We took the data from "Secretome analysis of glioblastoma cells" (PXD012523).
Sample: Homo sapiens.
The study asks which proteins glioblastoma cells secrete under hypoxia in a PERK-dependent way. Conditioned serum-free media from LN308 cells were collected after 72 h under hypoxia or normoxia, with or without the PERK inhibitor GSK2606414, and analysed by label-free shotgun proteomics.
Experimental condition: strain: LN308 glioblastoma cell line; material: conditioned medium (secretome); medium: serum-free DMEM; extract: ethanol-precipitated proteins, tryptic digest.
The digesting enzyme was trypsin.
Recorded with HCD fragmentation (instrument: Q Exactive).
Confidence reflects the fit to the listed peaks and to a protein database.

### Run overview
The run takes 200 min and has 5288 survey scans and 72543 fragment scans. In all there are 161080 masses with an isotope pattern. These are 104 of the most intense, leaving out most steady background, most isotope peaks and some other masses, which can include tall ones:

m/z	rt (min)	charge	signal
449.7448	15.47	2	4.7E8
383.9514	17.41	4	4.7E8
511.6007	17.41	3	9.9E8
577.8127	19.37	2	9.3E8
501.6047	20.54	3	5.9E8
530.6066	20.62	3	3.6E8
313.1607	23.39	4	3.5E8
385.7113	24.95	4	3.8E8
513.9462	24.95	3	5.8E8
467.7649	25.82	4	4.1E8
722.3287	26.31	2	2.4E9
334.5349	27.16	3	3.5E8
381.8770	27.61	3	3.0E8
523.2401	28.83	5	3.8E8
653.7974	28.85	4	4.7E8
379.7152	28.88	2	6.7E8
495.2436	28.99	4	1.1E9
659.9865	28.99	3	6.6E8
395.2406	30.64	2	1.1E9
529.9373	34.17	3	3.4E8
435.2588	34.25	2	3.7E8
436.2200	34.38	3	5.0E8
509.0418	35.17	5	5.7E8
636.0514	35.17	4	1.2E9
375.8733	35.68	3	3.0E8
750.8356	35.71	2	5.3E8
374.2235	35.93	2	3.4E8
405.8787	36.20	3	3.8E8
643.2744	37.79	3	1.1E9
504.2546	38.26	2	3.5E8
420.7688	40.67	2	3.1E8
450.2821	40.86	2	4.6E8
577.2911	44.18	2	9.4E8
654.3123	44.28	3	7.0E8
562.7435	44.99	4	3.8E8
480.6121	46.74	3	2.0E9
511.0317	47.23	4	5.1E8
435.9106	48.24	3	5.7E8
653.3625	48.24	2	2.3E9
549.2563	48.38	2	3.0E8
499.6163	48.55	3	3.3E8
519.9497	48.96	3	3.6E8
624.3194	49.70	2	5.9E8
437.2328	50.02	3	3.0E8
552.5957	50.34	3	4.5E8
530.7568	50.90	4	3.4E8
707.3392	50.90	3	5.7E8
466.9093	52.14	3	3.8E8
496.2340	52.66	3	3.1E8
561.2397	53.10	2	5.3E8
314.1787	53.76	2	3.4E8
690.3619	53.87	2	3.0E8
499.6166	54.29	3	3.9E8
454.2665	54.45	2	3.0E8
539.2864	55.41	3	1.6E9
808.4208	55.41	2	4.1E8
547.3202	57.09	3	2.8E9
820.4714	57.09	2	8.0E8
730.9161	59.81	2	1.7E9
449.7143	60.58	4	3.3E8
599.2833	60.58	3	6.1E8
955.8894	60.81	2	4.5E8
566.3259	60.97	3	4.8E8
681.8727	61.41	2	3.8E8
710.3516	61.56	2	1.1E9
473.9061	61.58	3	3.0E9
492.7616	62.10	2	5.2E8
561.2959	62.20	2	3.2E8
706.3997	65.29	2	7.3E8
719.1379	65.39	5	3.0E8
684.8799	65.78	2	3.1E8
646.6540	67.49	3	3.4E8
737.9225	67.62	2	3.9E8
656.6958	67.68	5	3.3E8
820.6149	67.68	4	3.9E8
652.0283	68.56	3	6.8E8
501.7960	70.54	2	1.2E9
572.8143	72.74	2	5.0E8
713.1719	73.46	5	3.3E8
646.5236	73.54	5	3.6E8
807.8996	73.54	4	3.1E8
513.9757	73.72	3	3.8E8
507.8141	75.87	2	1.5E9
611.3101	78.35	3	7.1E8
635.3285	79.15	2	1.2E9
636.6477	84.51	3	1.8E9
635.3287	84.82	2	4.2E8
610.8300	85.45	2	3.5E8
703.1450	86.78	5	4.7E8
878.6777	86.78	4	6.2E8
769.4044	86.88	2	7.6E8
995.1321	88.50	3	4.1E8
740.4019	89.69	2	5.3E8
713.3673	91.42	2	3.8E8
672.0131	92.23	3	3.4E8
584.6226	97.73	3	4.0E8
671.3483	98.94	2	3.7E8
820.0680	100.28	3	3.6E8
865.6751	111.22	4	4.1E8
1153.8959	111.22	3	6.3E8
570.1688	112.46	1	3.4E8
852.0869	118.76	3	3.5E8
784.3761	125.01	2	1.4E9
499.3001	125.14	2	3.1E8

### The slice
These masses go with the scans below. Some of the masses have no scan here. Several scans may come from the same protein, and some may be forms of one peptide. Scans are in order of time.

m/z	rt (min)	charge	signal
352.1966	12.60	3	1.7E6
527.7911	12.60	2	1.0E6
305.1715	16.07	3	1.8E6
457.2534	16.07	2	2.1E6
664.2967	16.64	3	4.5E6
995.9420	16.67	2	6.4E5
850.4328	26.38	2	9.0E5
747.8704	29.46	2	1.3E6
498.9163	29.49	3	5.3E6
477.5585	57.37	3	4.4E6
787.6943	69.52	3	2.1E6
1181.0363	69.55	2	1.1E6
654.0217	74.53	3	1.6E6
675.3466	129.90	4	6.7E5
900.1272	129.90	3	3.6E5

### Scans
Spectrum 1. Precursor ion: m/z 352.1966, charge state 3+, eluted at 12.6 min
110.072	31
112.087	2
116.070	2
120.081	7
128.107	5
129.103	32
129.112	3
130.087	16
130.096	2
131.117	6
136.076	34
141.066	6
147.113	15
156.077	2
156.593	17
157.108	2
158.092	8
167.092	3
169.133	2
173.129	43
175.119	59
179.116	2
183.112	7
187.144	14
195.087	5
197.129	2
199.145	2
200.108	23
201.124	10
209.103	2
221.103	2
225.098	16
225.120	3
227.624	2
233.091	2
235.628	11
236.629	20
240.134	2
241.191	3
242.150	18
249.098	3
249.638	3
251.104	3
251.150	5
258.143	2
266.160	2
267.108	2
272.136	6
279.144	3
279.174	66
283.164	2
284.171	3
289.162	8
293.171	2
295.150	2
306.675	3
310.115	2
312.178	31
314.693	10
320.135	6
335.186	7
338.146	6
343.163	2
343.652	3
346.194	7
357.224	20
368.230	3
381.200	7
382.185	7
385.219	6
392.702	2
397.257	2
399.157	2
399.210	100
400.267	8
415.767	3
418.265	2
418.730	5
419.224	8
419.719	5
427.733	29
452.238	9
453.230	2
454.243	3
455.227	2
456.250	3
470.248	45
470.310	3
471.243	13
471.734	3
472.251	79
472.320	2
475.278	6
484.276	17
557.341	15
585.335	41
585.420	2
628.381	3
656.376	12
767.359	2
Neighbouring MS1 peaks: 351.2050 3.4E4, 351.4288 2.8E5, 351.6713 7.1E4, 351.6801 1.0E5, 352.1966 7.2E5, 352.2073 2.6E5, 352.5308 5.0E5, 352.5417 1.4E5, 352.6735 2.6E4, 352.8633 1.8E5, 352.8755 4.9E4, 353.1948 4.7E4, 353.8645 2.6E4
Ions assigned:
175.119 → y1
312.178 → y2
156.593 → y2(2+)
399.210 → y3
200.108 → y3(2+)
470.248 → y4
235.628 → y4(2+)
427.733 → y7(2+)
484.276 → y8(2+)
201.124 → b2
357.224 → b3
179.116 → b3(2+)
472.251 → b4
236.629 → b4(2+)
585.335 → b5
293.171 → b5(2+)
656.376 → b6
157.108 → y1-H2O
158.092 → y1-NH3
295.150 → y2-NH3
381.200 → y3-H2O
382.185 → y3-NH3
452.238 → y4-H2O
283.164 → y5-H2O(2+)
418.730 → y7-H2O(2+)
419.224 → y7-NH3(2+)
183.112 → b2-H2O
454.243 → b4-H2O
455.227 → b4-NH3
227.624 → b4-H2O(2+)
173.129 → a2
557.341 → a5
628.381 → a6
346.194 → p-H2O(3+)
225.098 → int. SH
272.136 → int. RD
385.219 → int. IRD
110.072 → immonium H
112.087 → immonium R-NH3
Peptide matches:
1. SIRDLASHR, 0.99
From: Peroxidasin homolog (PXDN, Q92626)

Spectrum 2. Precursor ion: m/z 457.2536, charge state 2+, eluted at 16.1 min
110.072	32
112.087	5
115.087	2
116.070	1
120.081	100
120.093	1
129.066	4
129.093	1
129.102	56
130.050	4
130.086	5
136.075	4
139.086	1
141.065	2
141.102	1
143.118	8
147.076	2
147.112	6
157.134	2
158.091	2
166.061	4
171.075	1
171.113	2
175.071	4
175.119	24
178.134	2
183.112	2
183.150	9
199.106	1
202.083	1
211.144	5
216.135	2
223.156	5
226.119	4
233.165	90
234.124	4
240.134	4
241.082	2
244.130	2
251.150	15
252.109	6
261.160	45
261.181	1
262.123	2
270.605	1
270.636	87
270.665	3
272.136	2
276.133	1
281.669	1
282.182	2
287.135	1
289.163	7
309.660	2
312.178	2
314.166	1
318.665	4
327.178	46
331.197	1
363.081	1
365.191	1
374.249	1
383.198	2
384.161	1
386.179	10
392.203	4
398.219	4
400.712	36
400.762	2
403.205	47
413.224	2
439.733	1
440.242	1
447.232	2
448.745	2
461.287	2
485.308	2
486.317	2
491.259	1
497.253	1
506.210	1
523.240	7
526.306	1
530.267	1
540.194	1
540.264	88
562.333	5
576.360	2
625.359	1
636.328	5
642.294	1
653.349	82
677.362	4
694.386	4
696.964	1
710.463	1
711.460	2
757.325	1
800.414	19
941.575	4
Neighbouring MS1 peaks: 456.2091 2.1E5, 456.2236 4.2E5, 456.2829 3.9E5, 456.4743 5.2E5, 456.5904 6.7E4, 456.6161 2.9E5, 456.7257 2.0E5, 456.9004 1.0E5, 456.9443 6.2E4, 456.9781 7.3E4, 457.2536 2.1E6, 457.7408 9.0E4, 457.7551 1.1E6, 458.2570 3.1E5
Ions assigned:
175.119 → y1
289.163 → y2
403.205 → y3
540.264 → y4
270.636 → y4(2+)
653.349 → y5
327.178 → y5(2+)
800.414 → y6
400.712 → y6(2+)
261.160 → b2
158.091 → y1-NH3
272.136 → y2-NH3
386.179 → y3-NH3
523.240 → y4-NH3
262.123 → y4-NH3(2+)
636.328 → y5-NH3
318.665 → y5-NH3(2+)
392.203 → y6-NH3(2+)
233.165 → a2
448.745 → p-NH3(2+)
223.156 → int. LH-CO
251.150 → int. LH
252.109 → int. HN
365.191 → int. LHN
398.219 → int. FLH
110.072 → immonium H
112.087 → immonium R-NH3
120.081 → immonium F
Peptide matches:
1. LFLHNNR, 0.99
From: Peroxidasin homolog (PXDN, Q92626)

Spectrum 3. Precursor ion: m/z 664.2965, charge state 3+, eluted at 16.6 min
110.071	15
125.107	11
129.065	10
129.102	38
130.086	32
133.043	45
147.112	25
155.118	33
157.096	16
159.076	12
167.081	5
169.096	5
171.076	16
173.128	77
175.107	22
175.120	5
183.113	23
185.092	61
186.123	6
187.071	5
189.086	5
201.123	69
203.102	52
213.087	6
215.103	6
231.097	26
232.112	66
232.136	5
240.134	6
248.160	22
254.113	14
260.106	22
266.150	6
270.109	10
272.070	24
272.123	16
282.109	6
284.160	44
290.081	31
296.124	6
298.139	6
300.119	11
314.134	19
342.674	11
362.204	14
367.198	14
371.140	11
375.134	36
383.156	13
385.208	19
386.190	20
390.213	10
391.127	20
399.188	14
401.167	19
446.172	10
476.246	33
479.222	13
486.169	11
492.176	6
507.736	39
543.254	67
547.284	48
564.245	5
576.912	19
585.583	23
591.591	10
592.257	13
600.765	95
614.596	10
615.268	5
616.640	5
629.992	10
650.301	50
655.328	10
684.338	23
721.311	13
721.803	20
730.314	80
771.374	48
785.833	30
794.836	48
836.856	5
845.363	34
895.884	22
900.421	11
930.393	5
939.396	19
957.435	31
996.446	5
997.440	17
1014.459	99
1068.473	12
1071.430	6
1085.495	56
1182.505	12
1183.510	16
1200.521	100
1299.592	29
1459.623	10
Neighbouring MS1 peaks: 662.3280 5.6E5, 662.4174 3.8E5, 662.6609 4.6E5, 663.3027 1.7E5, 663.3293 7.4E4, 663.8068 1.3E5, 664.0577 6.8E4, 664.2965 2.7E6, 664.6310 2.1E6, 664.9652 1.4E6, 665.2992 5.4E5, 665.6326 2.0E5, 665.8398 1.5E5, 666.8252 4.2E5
Ions assigned:
147.112 → y1
248.160 → y2
362.204 → y3
476.246 → y4
547.284 → y5
684.338 → y6
342.674 → y6(2+)
771.374 → y7
386.190 → y7(2+)
900.421 → y8
957.435 → y9
479.222 → y9(2+)
1014.459 → y10
507.736 → y10(2+)
1085.495 → y11
543.254 → y11(2+)
1200.521 → y12
600.765 → y12(2+)
1299.592 → y13
650.301 → y13(2+)
1459.623 → y14
730.314 → y14(2+)
794.836 → y15(2+)
845.363 → y16(2+)
895.884 → y17(2+)
939.396 → y18(2+)
201.123 → b2
129.102 → y1-H2O
130.086 → y1-NH3
996.446 → y10-H2O
997.440 → y10-NH3
1068.473 → y11-NH3
1182.505 → y12-H2O
592.257 → y12-NH3(2+)
721.311 → y14-H2O(2+)
721.803 → y14-NH3(2+)
785.833 → y15-H2O(2+)
930.393 → y18-H2O(2+)
183.113 → b2-H2O
284.160 → b3-H2O
385.208 → b4-H2O
173.128 → a2
129.065 → int. AG
159.076 → int. DA-CO
171.076 → int. ST-H2O
175.107 → int. TT-CO
185.092 → int. TT-H2O
187.071 → int. DA
189.086 → int. ST
203.102 → int. TT
213.087 → int. TE-H2O
215.103 → int. VD
231.097 → int. TE
232.112 → int. C(+57.02)V-CO
260.106 → int. C(+57.02)V
272.070 → int. EC(+57.02)-H2O
290.081 → int. EC(+57.02)
375.134 → int. C(+57.02)VD
391.127 → int. TEC(+57.02)
446.172 → int. C(+57.02)VDA
492.176 → int. TTEC(+57.02)
110.071 → immonium H
133.043 → immonium C(cam)
1183.510 → y12-H2O iso1
Peptide matches:
1. LSTTEC(+57.02)VDAGGESHANNTK, 0.99
From: Peroxidasin homolog (PXDN, Q92626)

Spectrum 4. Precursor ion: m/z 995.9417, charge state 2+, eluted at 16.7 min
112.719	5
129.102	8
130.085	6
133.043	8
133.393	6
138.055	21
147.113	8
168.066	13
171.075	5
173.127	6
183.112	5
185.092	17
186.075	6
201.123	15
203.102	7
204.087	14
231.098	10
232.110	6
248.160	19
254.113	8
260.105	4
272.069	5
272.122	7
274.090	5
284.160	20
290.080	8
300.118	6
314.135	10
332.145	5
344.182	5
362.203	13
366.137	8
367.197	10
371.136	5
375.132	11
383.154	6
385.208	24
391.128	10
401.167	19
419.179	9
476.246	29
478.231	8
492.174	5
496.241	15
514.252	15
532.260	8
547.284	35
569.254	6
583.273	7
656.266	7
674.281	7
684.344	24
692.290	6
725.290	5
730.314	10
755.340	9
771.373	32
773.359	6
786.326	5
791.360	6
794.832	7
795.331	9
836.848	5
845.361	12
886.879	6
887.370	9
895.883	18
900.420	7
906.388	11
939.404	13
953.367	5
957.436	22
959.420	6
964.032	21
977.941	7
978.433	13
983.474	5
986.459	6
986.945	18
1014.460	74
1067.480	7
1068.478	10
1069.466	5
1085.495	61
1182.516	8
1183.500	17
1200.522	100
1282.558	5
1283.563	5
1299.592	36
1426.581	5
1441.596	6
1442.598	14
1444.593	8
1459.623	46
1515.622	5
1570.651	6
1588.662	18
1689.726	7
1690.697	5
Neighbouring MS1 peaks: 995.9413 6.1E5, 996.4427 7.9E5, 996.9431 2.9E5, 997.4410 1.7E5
The same neutral mass as scan 3, at another charge and at about the same time. Recurring here: scan 3's y12, y13, y14, y14(2+), y15(2+), y16(2+), y17(2+) and y18(2+).
Ions assigned:
147.113 → y1
248.160 → y2
362.203 → y3
476.246 → y4
547.284 → y5
684.344 → y6
771.373 → y7
900.420 → y8
957.436 → y9
1014.460 → y10
1085.495 → y11
1200.522 → y12
1299.592 → y13
1459.623 → y14
730.314 → y14(2+)
1588.662 → y15
794.832 → y15(2+)
1689.726 → y16
845.361 → y16(2+)
895.883 → y17(2+)
939.404 → y18(2+)
201.123 → b2
532.260 → b5
692.290 → b6
791.360 → b7
906.388 → b8
1444.593 → b14
129.102 → y1-H2O
130.085 → y1-NH3
1067.480 → y11-H2O
1068.478 → y11-NH3
1182.516 → y12-H2O
1183.500 → y12-NH3
1282.558 → y13-NH3
1442.598 → y14-NH3
1570.651 → y15-H2O
786.326 → y15-NH3(2+)
836.848 → y16-NH3(2+)
886.879 → y17-H2O(2+)
887.370 → y17-NH3(2+)
183.112 → b2-H2O
284.160 → b3-H2O
385.208 → b4-H2O
514.252 → b5-H2O
674.281 → b6-H2O
959.420 → b9-H2O
1426.581 → b14-H2O
173.127 → a2
986.945 → p-H2O(2+)
185.092 → int. TT-H2O
203.102 → int. TT
231.098 → int. TE
232.110 → int. C(+57.02)V-CO
260.105 → int. C(+57.02)V
272.069 → int. EC(+57.02)-H2O
290.080 → int. EC(+57.02)
314.135 → int. TTE-H2O
332.145 → int. TTE
375.132 → int. C(+57.02)VD
391.128 → int. TEC(+57.02)
419.179 → int. STTE
492.174 → int. TTEC(+57.02)
133.043 → immonium C(cam)
795.331 → y15(2+) iso1
1283.563 → y13-NH3 iso1
Peptide matches:
1. LSTTEC(+57.02)VDAGGESHANNTK, 0.99
From: Peroxidasin homolog (PXDN, Q92626)

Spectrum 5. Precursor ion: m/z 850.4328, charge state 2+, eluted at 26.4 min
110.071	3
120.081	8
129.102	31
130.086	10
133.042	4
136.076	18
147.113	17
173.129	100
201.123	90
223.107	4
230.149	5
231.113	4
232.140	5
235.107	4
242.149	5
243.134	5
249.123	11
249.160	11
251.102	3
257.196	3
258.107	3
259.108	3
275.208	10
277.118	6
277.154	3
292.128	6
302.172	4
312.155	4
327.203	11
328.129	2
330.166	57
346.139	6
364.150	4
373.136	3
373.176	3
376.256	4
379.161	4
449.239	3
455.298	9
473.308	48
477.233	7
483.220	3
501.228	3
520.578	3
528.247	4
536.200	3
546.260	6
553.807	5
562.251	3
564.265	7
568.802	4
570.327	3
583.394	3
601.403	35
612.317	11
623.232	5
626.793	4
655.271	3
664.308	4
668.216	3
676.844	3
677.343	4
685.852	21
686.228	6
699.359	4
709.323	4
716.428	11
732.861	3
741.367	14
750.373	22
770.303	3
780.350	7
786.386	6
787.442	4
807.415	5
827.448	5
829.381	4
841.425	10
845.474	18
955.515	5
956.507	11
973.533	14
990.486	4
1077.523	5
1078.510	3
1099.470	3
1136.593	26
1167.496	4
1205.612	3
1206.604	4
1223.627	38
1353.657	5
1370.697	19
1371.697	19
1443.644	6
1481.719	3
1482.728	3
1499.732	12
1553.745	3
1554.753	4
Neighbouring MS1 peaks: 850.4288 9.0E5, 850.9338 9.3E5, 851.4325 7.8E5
Ions assigned:
147.113 → y1
275.208 → y2
376.256 → y3
473.308 → y4
601.403 → y5
716.428 → y6
845.474 → y7
973.533 → y8
1136.593 → y9
568.802 → y9(2+)
1223.627 → y10
612.317 → y10(2+)
1370.697 → y11
685.852 → y11(2+)
1499.732 → y12
750.373 → y12(2+)
201.123 → b2
330.166 → b3
477.233 → b4
564.265 → b5
1553.745 → b13
129.102 → y1-H2O
130.086 → y1-NH3
257.196 → y2-H2O
455.298 → y4-H2O
583.394 → y5-H2O
955.515 → y8-H2O
956.507 → y8-NH3
1205.612 → y10-H2O
1206.604 → y10-NH3
1353.657 → y11-NH3
676.844 → y11-H2O(2+)
677.343 → y11-NH3(2+)
1481.719 → y12-H2O
741.367 → y12-H2O(2+)
312.155 → b3-H2O
546.260 → b5-H2O
709.323 → b6-H2O
173.129 → a2
302.172 → a3
449.239 → a4
841.425 → p-H2O(2+)
223.107 → int. SY-CO
230.149 → int. TK
235.107 → int. FS
243.134 → int. LE
249.123 → int. EF-CO
251.102 → int. SY
258.107 → int. QE
259.108 → int. EF-H2O
277.118 → int. EF
292.128 → int. YQ
327.203 → int. KPT
346.139 → int. EFS-H2O
364.150 → int. EFS
373.136 → int. QED
379.161 → int. SYQ
501.228 → int. QEDK
536.200 → int. YQED
120.081 → immonium F
136.076 → immonium Y
1371.697 → y11 iso1
1482.728 → y12-H2O iso1
1554.753 → b13 iso1
Peptide matches:
1. SLEFSYQEDKPTKK, 0.99
From: Peroxidasin homolog (PXDN, Q92626)

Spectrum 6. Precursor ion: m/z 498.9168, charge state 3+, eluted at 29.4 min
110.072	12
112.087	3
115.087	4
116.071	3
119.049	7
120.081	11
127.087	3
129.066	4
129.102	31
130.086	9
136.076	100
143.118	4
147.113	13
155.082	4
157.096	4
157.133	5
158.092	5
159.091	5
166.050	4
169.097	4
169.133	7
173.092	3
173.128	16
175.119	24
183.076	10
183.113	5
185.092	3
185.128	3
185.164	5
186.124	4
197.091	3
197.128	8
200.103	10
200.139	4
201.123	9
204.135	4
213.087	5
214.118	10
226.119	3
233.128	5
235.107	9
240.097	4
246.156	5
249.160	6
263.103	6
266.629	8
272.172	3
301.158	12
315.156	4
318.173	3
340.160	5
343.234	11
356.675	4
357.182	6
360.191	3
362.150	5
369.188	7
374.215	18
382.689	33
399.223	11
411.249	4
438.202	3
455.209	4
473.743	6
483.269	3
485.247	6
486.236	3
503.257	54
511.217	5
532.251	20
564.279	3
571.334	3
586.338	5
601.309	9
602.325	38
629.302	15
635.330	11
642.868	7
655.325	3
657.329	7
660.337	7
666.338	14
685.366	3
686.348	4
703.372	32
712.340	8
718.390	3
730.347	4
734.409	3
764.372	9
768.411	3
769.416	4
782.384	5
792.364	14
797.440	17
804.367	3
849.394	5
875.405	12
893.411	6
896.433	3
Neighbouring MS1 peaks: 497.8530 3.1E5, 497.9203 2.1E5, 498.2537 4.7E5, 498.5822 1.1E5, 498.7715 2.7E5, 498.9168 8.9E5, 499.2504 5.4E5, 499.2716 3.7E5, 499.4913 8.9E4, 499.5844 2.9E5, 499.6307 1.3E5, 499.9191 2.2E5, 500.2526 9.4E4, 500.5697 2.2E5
Ions assigned:
175.119 → y1
246.156 → y2
374.215 → y3
503.257 → y4
602.325 → y5
703.372 → y6
666.338 → y11(2+)
532.251 → b4
266.629 → b4(2+)
629.302 → b5
315.156 → b5(2+)
792.364 → b6
893.411 → b7
158.092 → y1-NH3
485.247 → y4-H2O
685.366 → y6-H2O
686.348 → y6-NH3
657.329 → y11-H2O(2+)
875.405 → b7-H2O
438.202 → b7-H2O(2+)
233.128 → a2
601.309 → a5
764.372 → a6
173.128 → int. TV-CO
183.113 → int. TV-H2O
185.092 → int. DP-CO
200.103 → int. QA
201.123 → int. TV
213.087 → int. DP
369.188 → int. PRD
730.347 → int. PRDPYT
112.087 → immonium R-NH3
136.076 → immonium Y
Peptide matches:
1. YPRDPYTVEQAR, 0.99
From: Peroxidasin homolog (PXDN, Q92626)
Probable co-eluting peptide: VNFAM(+15.99)NVGK (2+), giving y1 147.113, y2 204.135, b2 214.118, y5 564.279, y7 782.384, b8 849.394, y8 896.433

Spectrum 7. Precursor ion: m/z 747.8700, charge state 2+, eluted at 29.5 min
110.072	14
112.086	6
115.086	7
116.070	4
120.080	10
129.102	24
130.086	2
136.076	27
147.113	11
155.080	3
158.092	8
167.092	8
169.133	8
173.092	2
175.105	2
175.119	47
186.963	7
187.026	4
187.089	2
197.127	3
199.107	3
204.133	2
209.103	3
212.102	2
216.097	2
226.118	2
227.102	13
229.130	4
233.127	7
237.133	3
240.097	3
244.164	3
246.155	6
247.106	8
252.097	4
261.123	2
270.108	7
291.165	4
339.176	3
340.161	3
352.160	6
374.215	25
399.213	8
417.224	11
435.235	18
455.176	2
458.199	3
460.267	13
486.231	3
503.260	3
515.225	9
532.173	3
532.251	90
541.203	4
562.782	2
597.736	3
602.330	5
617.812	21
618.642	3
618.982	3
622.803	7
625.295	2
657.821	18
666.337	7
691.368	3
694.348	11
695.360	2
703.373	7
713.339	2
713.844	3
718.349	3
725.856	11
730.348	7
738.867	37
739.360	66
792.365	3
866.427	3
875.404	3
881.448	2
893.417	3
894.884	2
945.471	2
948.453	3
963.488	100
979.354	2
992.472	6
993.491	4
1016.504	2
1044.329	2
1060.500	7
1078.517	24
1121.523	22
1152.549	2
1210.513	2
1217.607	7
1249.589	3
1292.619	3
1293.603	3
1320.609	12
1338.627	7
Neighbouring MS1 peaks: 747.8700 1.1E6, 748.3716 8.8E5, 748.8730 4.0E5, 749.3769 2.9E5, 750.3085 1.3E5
The same neutral mass as scan 6, in a different charge state and at about the same time. Shared peaks include scan 6's b7, y1, y2, y3, y4, y5, y6 and y11(2+).
Ions assigned:
175.119 → y1
246.155 → y2
374.215 → y3
503.260 → y4
602.330 → y5
703.373 → y6
866.427 → y7
963.488 → y8
1078.517 → y9
617.812 → y10(2+)
666.337 → y11(2+)
261.123 → b2
417.224 → b3
532.251 → b4
792.365 → b6
893.417 → b7
1121.523 → b9
1249.589 → b10
625.295 → b10(2+)
1320.609 → b11
158.092 → y1-NH3
229.130 → y2-NH3
486.231 → y4-NH3
945.471 → y8-H2O
1060.500 → y9-H2O
657.821 → y11-NH3(2+)
399.213 → b3-H2O
515.225 → b4-NH3
875.404 → b7-H2O
233.127 → a2
1292.619 → a11
738.867 → p-H2O(2+)
739.360 → p-NH3(2+)
730.348 → int. PRDPYT
112.086 → immonium R-NH3
136.076 → immonium Y
Peptide matches:
1. YPRDPYTVEQAR, 0.99
From: Peroxidasin homolog (PXDN, Q92626)

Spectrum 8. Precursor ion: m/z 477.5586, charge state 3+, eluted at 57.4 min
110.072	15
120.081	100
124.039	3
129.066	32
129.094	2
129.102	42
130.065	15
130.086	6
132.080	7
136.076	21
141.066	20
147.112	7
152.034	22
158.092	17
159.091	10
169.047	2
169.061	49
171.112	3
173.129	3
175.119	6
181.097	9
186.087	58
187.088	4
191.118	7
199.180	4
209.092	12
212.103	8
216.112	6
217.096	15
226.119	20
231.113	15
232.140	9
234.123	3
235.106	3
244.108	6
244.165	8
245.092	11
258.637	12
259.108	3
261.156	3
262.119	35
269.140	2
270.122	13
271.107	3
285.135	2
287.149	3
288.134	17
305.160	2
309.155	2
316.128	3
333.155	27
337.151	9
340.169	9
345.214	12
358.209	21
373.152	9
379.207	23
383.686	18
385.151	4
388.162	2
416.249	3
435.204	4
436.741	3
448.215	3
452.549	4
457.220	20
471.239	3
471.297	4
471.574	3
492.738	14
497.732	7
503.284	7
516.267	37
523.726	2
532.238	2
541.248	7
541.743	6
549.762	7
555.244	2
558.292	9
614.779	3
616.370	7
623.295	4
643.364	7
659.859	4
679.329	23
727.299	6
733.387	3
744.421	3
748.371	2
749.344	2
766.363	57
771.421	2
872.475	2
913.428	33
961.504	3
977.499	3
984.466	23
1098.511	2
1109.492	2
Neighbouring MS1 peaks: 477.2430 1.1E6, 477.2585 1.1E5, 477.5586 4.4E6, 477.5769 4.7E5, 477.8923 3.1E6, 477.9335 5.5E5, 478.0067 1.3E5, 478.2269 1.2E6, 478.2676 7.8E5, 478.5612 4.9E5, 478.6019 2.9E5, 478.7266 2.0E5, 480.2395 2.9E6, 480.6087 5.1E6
Ions assigned:
175.119 → y1
516.267 → y3
258.637 → y3(2+)
679.329 → y4
340.169 → y4(2+)
766.363 → y5
383.686 → y5(2+)
913.428 → y6
457.220 → y6(2+)
984.466 → y7
492.738 → y7(2+)
1098.511 → y8
549.762 → y8(2+)
623.295 → y9(2+)
186.087 → b2
333.155 → b3
555.244 → b9(2+)
749.344 → y5-NH3
448.215 → y6-H2O(2+)
541.248 → y8-NH3(2+)
614.779 → y9-NH3(2+)
169.061 → b2-NH3
316.128 → b3-NH3
158.092 → a2
305.160 → a3
217.096 → int. FS-H2O
234.123 → int. FN-CO
235.106 → int. FS
262.119 → int. FN
110.072 → immonium H
120.081 → immonium F
136.076 → immonium Y
187.088 → b2 iso1
Peptide matches:
1. GQFNAFSYH(+57.02)FR, 0.70
From: Peroxidasin homolog (PXDN, Q92626), if the peptide is right

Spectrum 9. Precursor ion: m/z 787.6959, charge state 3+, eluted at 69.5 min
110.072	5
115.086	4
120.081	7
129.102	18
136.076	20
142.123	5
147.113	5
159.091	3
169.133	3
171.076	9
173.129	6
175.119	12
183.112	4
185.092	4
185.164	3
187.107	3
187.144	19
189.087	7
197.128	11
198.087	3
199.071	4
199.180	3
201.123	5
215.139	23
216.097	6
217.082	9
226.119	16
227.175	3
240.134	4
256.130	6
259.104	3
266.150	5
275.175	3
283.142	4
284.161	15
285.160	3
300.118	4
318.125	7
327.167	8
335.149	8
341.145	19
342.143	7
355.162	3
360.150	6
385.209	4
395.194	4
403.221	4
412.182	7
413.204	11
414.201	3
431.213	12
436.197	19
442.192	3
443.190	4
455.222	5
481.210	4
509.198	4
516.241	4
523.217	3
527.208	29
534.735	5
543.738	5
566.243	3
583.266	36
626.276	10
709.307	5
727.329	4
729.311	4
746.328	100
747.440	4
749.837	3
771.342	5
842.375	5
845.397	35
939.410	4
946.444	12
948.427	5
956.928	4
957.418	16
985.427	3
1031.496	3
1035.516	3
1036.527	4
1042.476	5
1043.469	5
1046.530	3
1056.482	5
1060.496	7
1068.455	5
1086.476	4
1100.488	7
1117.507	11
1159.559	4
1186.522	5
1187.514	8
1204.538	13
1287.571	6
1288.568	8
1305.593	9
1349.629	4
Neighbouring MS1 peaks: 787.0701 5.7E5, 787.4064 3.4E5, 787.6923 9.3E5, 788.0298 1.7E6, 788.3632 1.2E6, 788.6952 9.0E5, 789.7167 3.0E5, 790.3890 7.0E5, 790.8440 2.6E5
Ions assigned:
175.119 → y1
335.149 → y2
436.197 → y3
583.266 → y4
746.328 → y5
845.397 → y6
946.444 → y7
1060.496 → y8
1117.507 → y9
1204.538 → y10
1305.593 → y11
215.139 → b2
431.213 → b4
957.418 → b9
1056.482 → b10
318.125 → y2-NH3
566.243 → y4-NH3
414.201 → y6-H2O(2+)
1042.476 → y8-H2O
1043.469 → y8-NH3
1100.488 → y9-NH3
1186.522 → y10-H2O
1187.514 → y10-NH3
1287.571 → y11-H2O
1288.568 → y11-NH3
956.928 → y17-H2O(2+)
197.128 → b2-H2O
284.161 → b3-H2O
413.204 → b4-H2O
939.410 → b9-H2O
187.144 → a2
403.221 → a4
171.076 → int. TS-H2O
173.129 → int. VT-CO
183.112 → int. VT-H2O
189.087 → int. TS
198.087 → int. NT-H2O
199.071 → int. SE-H2O
201.123 → int. VT
216.097 → int. NT
217.082 → int. SE
226.119 → int. PQ
259.104 → int. SGN
341.145 → int. PQD
355.162 → int. EPQ
360.150 → int. TSGN
412.182 → int. PQDA
442.192 → int. SEPQ
527.208 → int. PQDAD
626.276 → int. PQDADV
120.081 → immonium F
136.076 → immonium Y
Peptide matches:
1. ITSEPQDADVTSGNTVYFTC(+57.02)R, 0.99
From: Peroxidasin homolog (PXDN, Q92626)

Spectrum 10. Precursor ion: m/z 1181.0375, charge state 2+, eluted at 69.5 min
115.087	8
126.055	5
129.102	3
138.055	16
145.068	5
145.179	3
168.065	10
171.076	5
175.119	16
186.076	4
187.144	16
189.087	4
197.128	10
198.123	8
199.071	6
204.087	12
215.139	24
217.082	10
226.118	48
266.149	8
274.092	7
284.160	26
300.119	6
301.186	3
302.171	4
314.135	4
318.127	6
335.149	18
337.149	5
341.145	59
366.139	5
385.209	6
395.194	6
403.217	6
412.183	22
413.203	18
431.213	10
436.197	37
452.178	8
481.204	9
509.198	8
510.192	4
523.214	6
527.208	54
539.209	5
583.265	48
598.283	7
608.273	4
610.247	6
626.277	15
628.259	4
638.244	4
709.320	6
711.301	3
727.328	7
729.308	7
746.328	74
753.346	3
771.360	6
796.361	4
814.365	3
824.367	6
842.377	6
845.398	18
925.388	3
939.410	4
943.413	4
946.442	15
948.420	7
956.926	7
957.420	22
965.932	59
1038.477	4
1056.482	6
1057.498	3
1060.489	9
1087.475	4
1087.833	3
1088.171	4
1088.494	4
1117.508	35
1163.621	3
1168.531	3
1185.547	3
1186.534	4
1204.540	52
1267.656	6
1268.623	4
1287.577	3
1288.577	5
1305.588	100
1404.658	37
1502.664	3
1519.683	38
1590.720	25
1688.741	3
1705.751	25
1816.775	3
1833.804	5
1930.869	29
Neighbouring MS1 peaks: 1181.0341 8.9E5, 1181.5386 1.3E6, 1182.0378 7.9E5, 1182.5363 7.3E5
The same neutral mass as scan 9, in a different charge state and at about the same time. Shared peaks include scan 9's y4, y5, y6, y7, y8, y9, y10 and y11.
Ions assigned:
175.119 → y1
335.149 → y2
436.197 → y3
583.265 → y4
746.328 → y5
845.398 → y6
946.442 → y7
1060.489 → y8
1117.508 → y9
1204.540 → y10
1305.588 → y11
1404.658 → y12
1519.683 → y13
1590.720 → y14
1705.751 → y15
1833.804 → y16
1930.869 → y17
965.932 → y17(2+)
215.139 → b2
302.171 → b3
431.213 → b4
957.420 → b9
1056.482 → b10
318.127 → y2-NH3
729.308 → y5-NH3
1186.534 → y10-H2O
1287.577 → y11-H2O
1502.664 → y13-NH3
1816.775 → y16-NH3
956.926 → y17-H2O(2+)
197.128 → b2-H2O
284.160 → b3-H2O
413.203 → b4-H2O
753.346 → b7-H2O
939.410 → b9-H2O
1038.477 → b10-H2O
187.144 → a2
403.217 → a4
171.076 → int. TS-H2O
189.087 → int. TS
198.123 → int. PQ-CO
199.071 → int. SE-H2O
217.082 → int. SE
226.118 → int. PQ
314.135 → int. SEP
341.145 → int. PQD
412.183 → int. YFT
527.208 → int. PQDAD
626.277 → int. PQDADV
1288.577 → y11-H2O iso1
Peptide matches:
1. ITSEPQDADVTSGNTVYFTC(+57.02)R, 0.99
From: Peroxidasin homolog (PXDN, Q92626)

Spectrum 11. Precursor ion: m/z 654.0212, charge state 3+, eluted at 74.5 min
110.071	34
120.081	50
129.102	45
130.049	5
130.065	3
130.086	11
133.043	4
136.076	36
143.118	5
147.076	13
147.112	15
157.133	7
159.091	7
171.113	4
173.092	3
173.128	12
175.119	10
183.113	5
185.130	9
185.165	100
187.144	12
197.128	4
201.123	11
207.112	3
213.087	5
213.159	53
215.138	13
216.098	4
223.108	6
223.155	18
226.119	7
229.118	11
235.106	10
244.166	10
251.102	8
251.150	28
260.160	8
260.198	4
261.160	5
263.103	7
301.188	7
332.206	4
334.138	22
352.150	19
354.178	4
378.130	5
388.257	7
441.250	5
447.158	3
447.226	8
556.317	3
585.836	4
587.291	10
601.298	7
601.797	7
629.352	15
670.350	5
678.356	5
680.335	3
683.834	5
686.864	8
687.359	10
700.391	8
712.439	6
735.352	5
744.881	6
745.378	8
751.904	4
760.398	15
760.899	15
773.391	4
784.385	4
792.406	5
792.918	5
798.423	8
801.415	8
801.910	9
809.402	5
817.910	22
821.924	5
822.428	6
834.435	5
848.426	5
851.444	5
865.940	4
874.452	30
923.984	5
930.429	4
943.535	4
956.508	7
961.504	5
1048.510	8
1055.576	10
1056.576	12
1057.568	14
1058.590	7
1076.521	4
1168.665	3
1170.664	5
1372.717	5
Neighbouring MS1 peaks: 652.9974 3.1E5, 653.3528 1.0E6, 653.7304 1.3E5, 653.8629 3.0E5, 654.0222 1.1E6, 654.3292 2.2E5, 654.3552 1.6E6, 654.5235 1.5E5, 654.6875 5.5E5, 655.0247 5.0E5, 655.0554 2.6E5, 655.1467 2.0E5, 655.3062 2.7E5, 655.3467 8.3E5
Ions assigned:
147.076 → y1
260.160 → y2
388.257 → y3
700.391 → y6
943.535 → y8
1057.568 → y9
1170.664 → y10
585.836 → y10(2+)
629.352 → y11(2+)
1372.717 → y12
686.864 → y12(2+)
760.398 → y13(2+)
817.910 → y14(2+)
874.452 → y15(2+)
923.984 → y16(2+)
213.159 → b2
130.049 → y1-NH3
678.356 → y12-NH3(2+)
809.402 → y14-NH3(2+)
865.940 → y15-NH3(2+)
670.350 → b12-H2O(2+)
185.165 → a2
378.130 → int. DFD
120.081 → immonium F
687.359 → y12(2+) iso1
760.899 → y13(2+) iso1
Peptide matches:
1. IVIDFDSINSRPSQKLQ, 0.99
From: Deoxycytidylate deaminase (DCTD, P32321)

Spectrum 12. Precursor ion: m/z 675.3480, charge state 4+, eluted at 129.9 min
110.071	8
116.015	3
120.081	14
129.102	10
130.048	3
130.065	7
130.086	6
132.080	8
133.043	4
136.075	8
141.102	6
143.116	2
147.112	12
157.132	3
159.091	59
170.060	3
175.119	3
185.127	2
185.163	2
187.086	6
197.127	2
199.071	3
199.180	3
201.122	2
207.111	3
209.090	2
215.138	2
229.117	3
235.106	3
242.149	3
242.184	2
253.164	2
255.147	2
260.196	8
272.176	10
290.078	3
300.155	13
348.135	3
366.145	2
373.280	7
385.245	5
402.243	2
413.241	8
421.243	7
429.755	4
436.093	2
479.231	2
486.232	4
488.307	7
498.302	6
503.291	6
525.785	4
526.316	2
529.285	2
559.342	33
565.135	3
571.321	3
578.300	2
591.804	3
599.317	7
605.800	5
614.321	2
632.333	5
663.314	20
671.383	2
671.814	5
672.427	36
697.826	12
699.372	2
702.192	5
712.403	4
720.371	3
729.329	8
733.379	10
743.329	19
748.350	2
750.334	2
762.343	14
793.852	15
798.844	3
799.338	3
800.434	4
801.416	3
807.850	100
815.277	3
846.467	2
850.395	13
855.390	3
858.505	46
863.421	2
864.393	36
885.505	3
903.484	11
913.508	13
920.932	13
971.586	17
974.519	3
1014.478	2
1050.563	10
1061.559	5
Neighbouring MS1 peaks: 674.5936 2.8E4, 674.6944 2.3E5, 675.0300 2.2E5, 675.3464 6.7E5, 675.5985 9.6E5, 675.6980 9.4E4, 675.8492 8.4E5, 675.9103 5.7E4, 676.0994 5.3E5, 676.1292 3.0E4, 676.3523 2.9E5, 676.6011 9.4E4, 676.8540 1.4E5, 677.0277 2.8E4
Ions assigned:
147.112 → y1
260.196 → y2
373.280 → y3
488.307 → y4
559.342 → y5
672.427 → y6
858.505 → y7
429.755 → y7(2+)
971.586 → y8
498.302 → b4
699.372 → b6
913.508 → b8
1050.563 → b9
525.785 → b9(2+)
605.800 → b10(2+)
663.314 → b11(2+)
743.329 → b12(2+)
807.850 → b13(2+)
864.393 → b14(2+)
920.932 → b15(2+)
129.102 → y1-H2O
130.086 → y1-NH3
242.184 → y2-H2O
421.243 → y7-NH3(2+)
253.164 → b2-NH3
798.844 → b13-H2O(2+)
799.338 → b13-NH3(2+)
855.390 → b14-H2O(2+)
671.383 → a6
157.132 → int. LA-CO
185.127 → int. LA
197.127 → int. TL-H2O
201.122 → int. LD-CO
215.138 → int. TL
229.117 → int. LD
290.078 → int. C(+57.02)E
300.155 → int. LAD
413.241 → int. LADL
436.093 → int. C(+57.02)DC(+57.02)
486.232 → int. WLAD
565.135 → int. C(+57.02)DC(+57.02)E
110.071 → immonium H
133.043 → immonium C(cam)
159.091 → immonium W
Peptide matches:
1. LRLDSNTLHC(+57.02)DC(+57.02)EILWLADLLK, 0.99
From: Peroxidasin homolog (PXDN, Q92626)

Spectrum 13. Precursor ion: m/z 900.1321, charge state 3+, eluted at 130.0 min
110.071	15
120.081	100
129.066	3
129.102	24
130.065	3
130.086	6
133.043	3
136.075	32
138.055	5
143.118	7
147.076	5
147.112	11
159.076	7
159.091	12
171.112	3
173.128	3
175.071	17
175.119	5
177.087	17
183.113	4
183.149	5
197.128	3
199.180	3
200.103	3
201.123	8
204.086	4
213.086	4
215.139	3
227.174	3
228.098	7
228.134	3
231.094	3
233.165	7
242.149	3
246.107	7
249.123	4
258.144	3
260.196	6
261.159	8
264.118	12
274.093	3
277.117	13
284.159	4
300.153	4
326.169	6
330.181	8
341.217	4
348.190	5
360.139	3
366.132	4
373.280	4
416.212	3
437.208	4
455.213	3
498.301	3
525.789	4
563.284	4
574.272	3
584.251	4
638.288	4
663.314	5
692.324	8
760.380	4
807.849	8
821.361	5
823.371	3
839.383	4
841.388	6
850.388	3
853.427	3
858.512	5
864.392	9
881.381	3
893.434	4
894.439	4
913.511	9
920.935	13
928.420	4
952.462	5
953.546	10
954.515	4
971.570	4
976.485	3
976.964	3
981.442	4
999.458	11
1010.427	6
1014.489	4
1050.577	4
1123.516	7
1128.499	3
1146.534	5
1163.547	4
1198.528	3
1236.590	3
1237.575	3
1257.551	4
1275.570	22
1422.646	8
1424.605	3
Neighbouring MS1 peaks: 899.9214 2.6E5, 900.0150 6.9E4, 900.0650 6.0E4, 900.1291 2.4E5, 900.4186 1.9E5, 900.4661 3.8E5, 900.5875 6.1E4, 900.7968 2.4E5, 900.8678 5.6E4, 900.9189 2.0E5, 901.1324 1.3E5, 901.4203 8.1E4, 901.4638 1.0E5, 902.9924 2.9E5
Same neutral mass as scan 12, in a different charge state and at about the same time. Shared peaks include that scan's b11(2+), b13(2+), b14(2+), b15(2+), y1, y2, y3 and y7.
Ions assigned:
147.112 → y1
260.196 → y2
373.280 → y3
858.512 → y7
893.434 → y14(2+)
498.301 → b4
913.511 → b8
525.789 → b9(2+)
663.314 → b11(2+)
807.849 → b13(2+)
864.392 → b14(2+)
920.935 → b15(2+)
1163.547 → b19(2+)
129.102 → y1-H2O
130.086 → y1-NH3
110.071 → immonium H
133.043 → immonium C(cam)
159.091 → immonium W
Peptide matches:
1. LRLDSNTLHC(+57.02)DC(+57.02)EILWLADLLK, 0.90
From: Peroxidasin homolog (PXDN, Q92626)

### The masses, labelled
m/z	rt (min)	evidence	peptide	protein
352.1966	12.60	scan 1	SIRDLASHR	PXDN
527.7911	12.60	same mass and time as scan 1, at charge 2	SIRDLASHR	PXDN
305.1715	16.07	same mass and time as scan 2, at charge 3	LFLHNNR	PXDN
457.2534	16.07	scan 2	LFLHNNR	PXDN
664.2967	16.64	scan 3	LSTTEC(+57.02)VDAGGESHANNTK	PXDN
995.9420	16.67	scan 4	LSTTEC(+57.02)VDAGGESHANNTK	PXDN
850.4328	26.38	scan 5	SLEFSYQEDKPTKK	PXDN
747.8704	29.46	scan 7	YPRDPYTVEQAR	PXDN
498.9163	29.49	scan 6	YPRDPYTVEQAR	PXDN
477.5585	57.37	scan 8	GQFNAFSYH(+57.02)FR (uncertain)	PXDN, if the peptide is right
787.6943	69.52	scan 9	ITSEPQDADVTSGNTVYFTC(+57.02)R	PXDN
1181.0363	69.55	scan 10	ITSEPQDADVTSGNTVYFTC(+57.02)R	PXDN
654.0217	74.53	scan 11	IVIDFDSINSRPSQKLQ	DCTD
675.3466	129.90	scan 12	LRLDSNTLHC(+57.02)DC(+57.02)EILWLADLLK	PXDN
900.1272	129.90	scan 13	LRLDSNTLHC(+57.02)DC(+57.02)EILWLADLLK	PXDN

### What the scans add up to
- Scans 1, 2, 3, 4, 5, 6, 7, 9, 10, 12 and 13: 7 peptides of Peroxidasin homolog (PXDN, Q92626). These scans cover residues 163-169, 187-208, 248-268, 663-674, 925-933, 1337-1350 and 1410-1428 of its 1479 residues. Scan 8 may belong here too.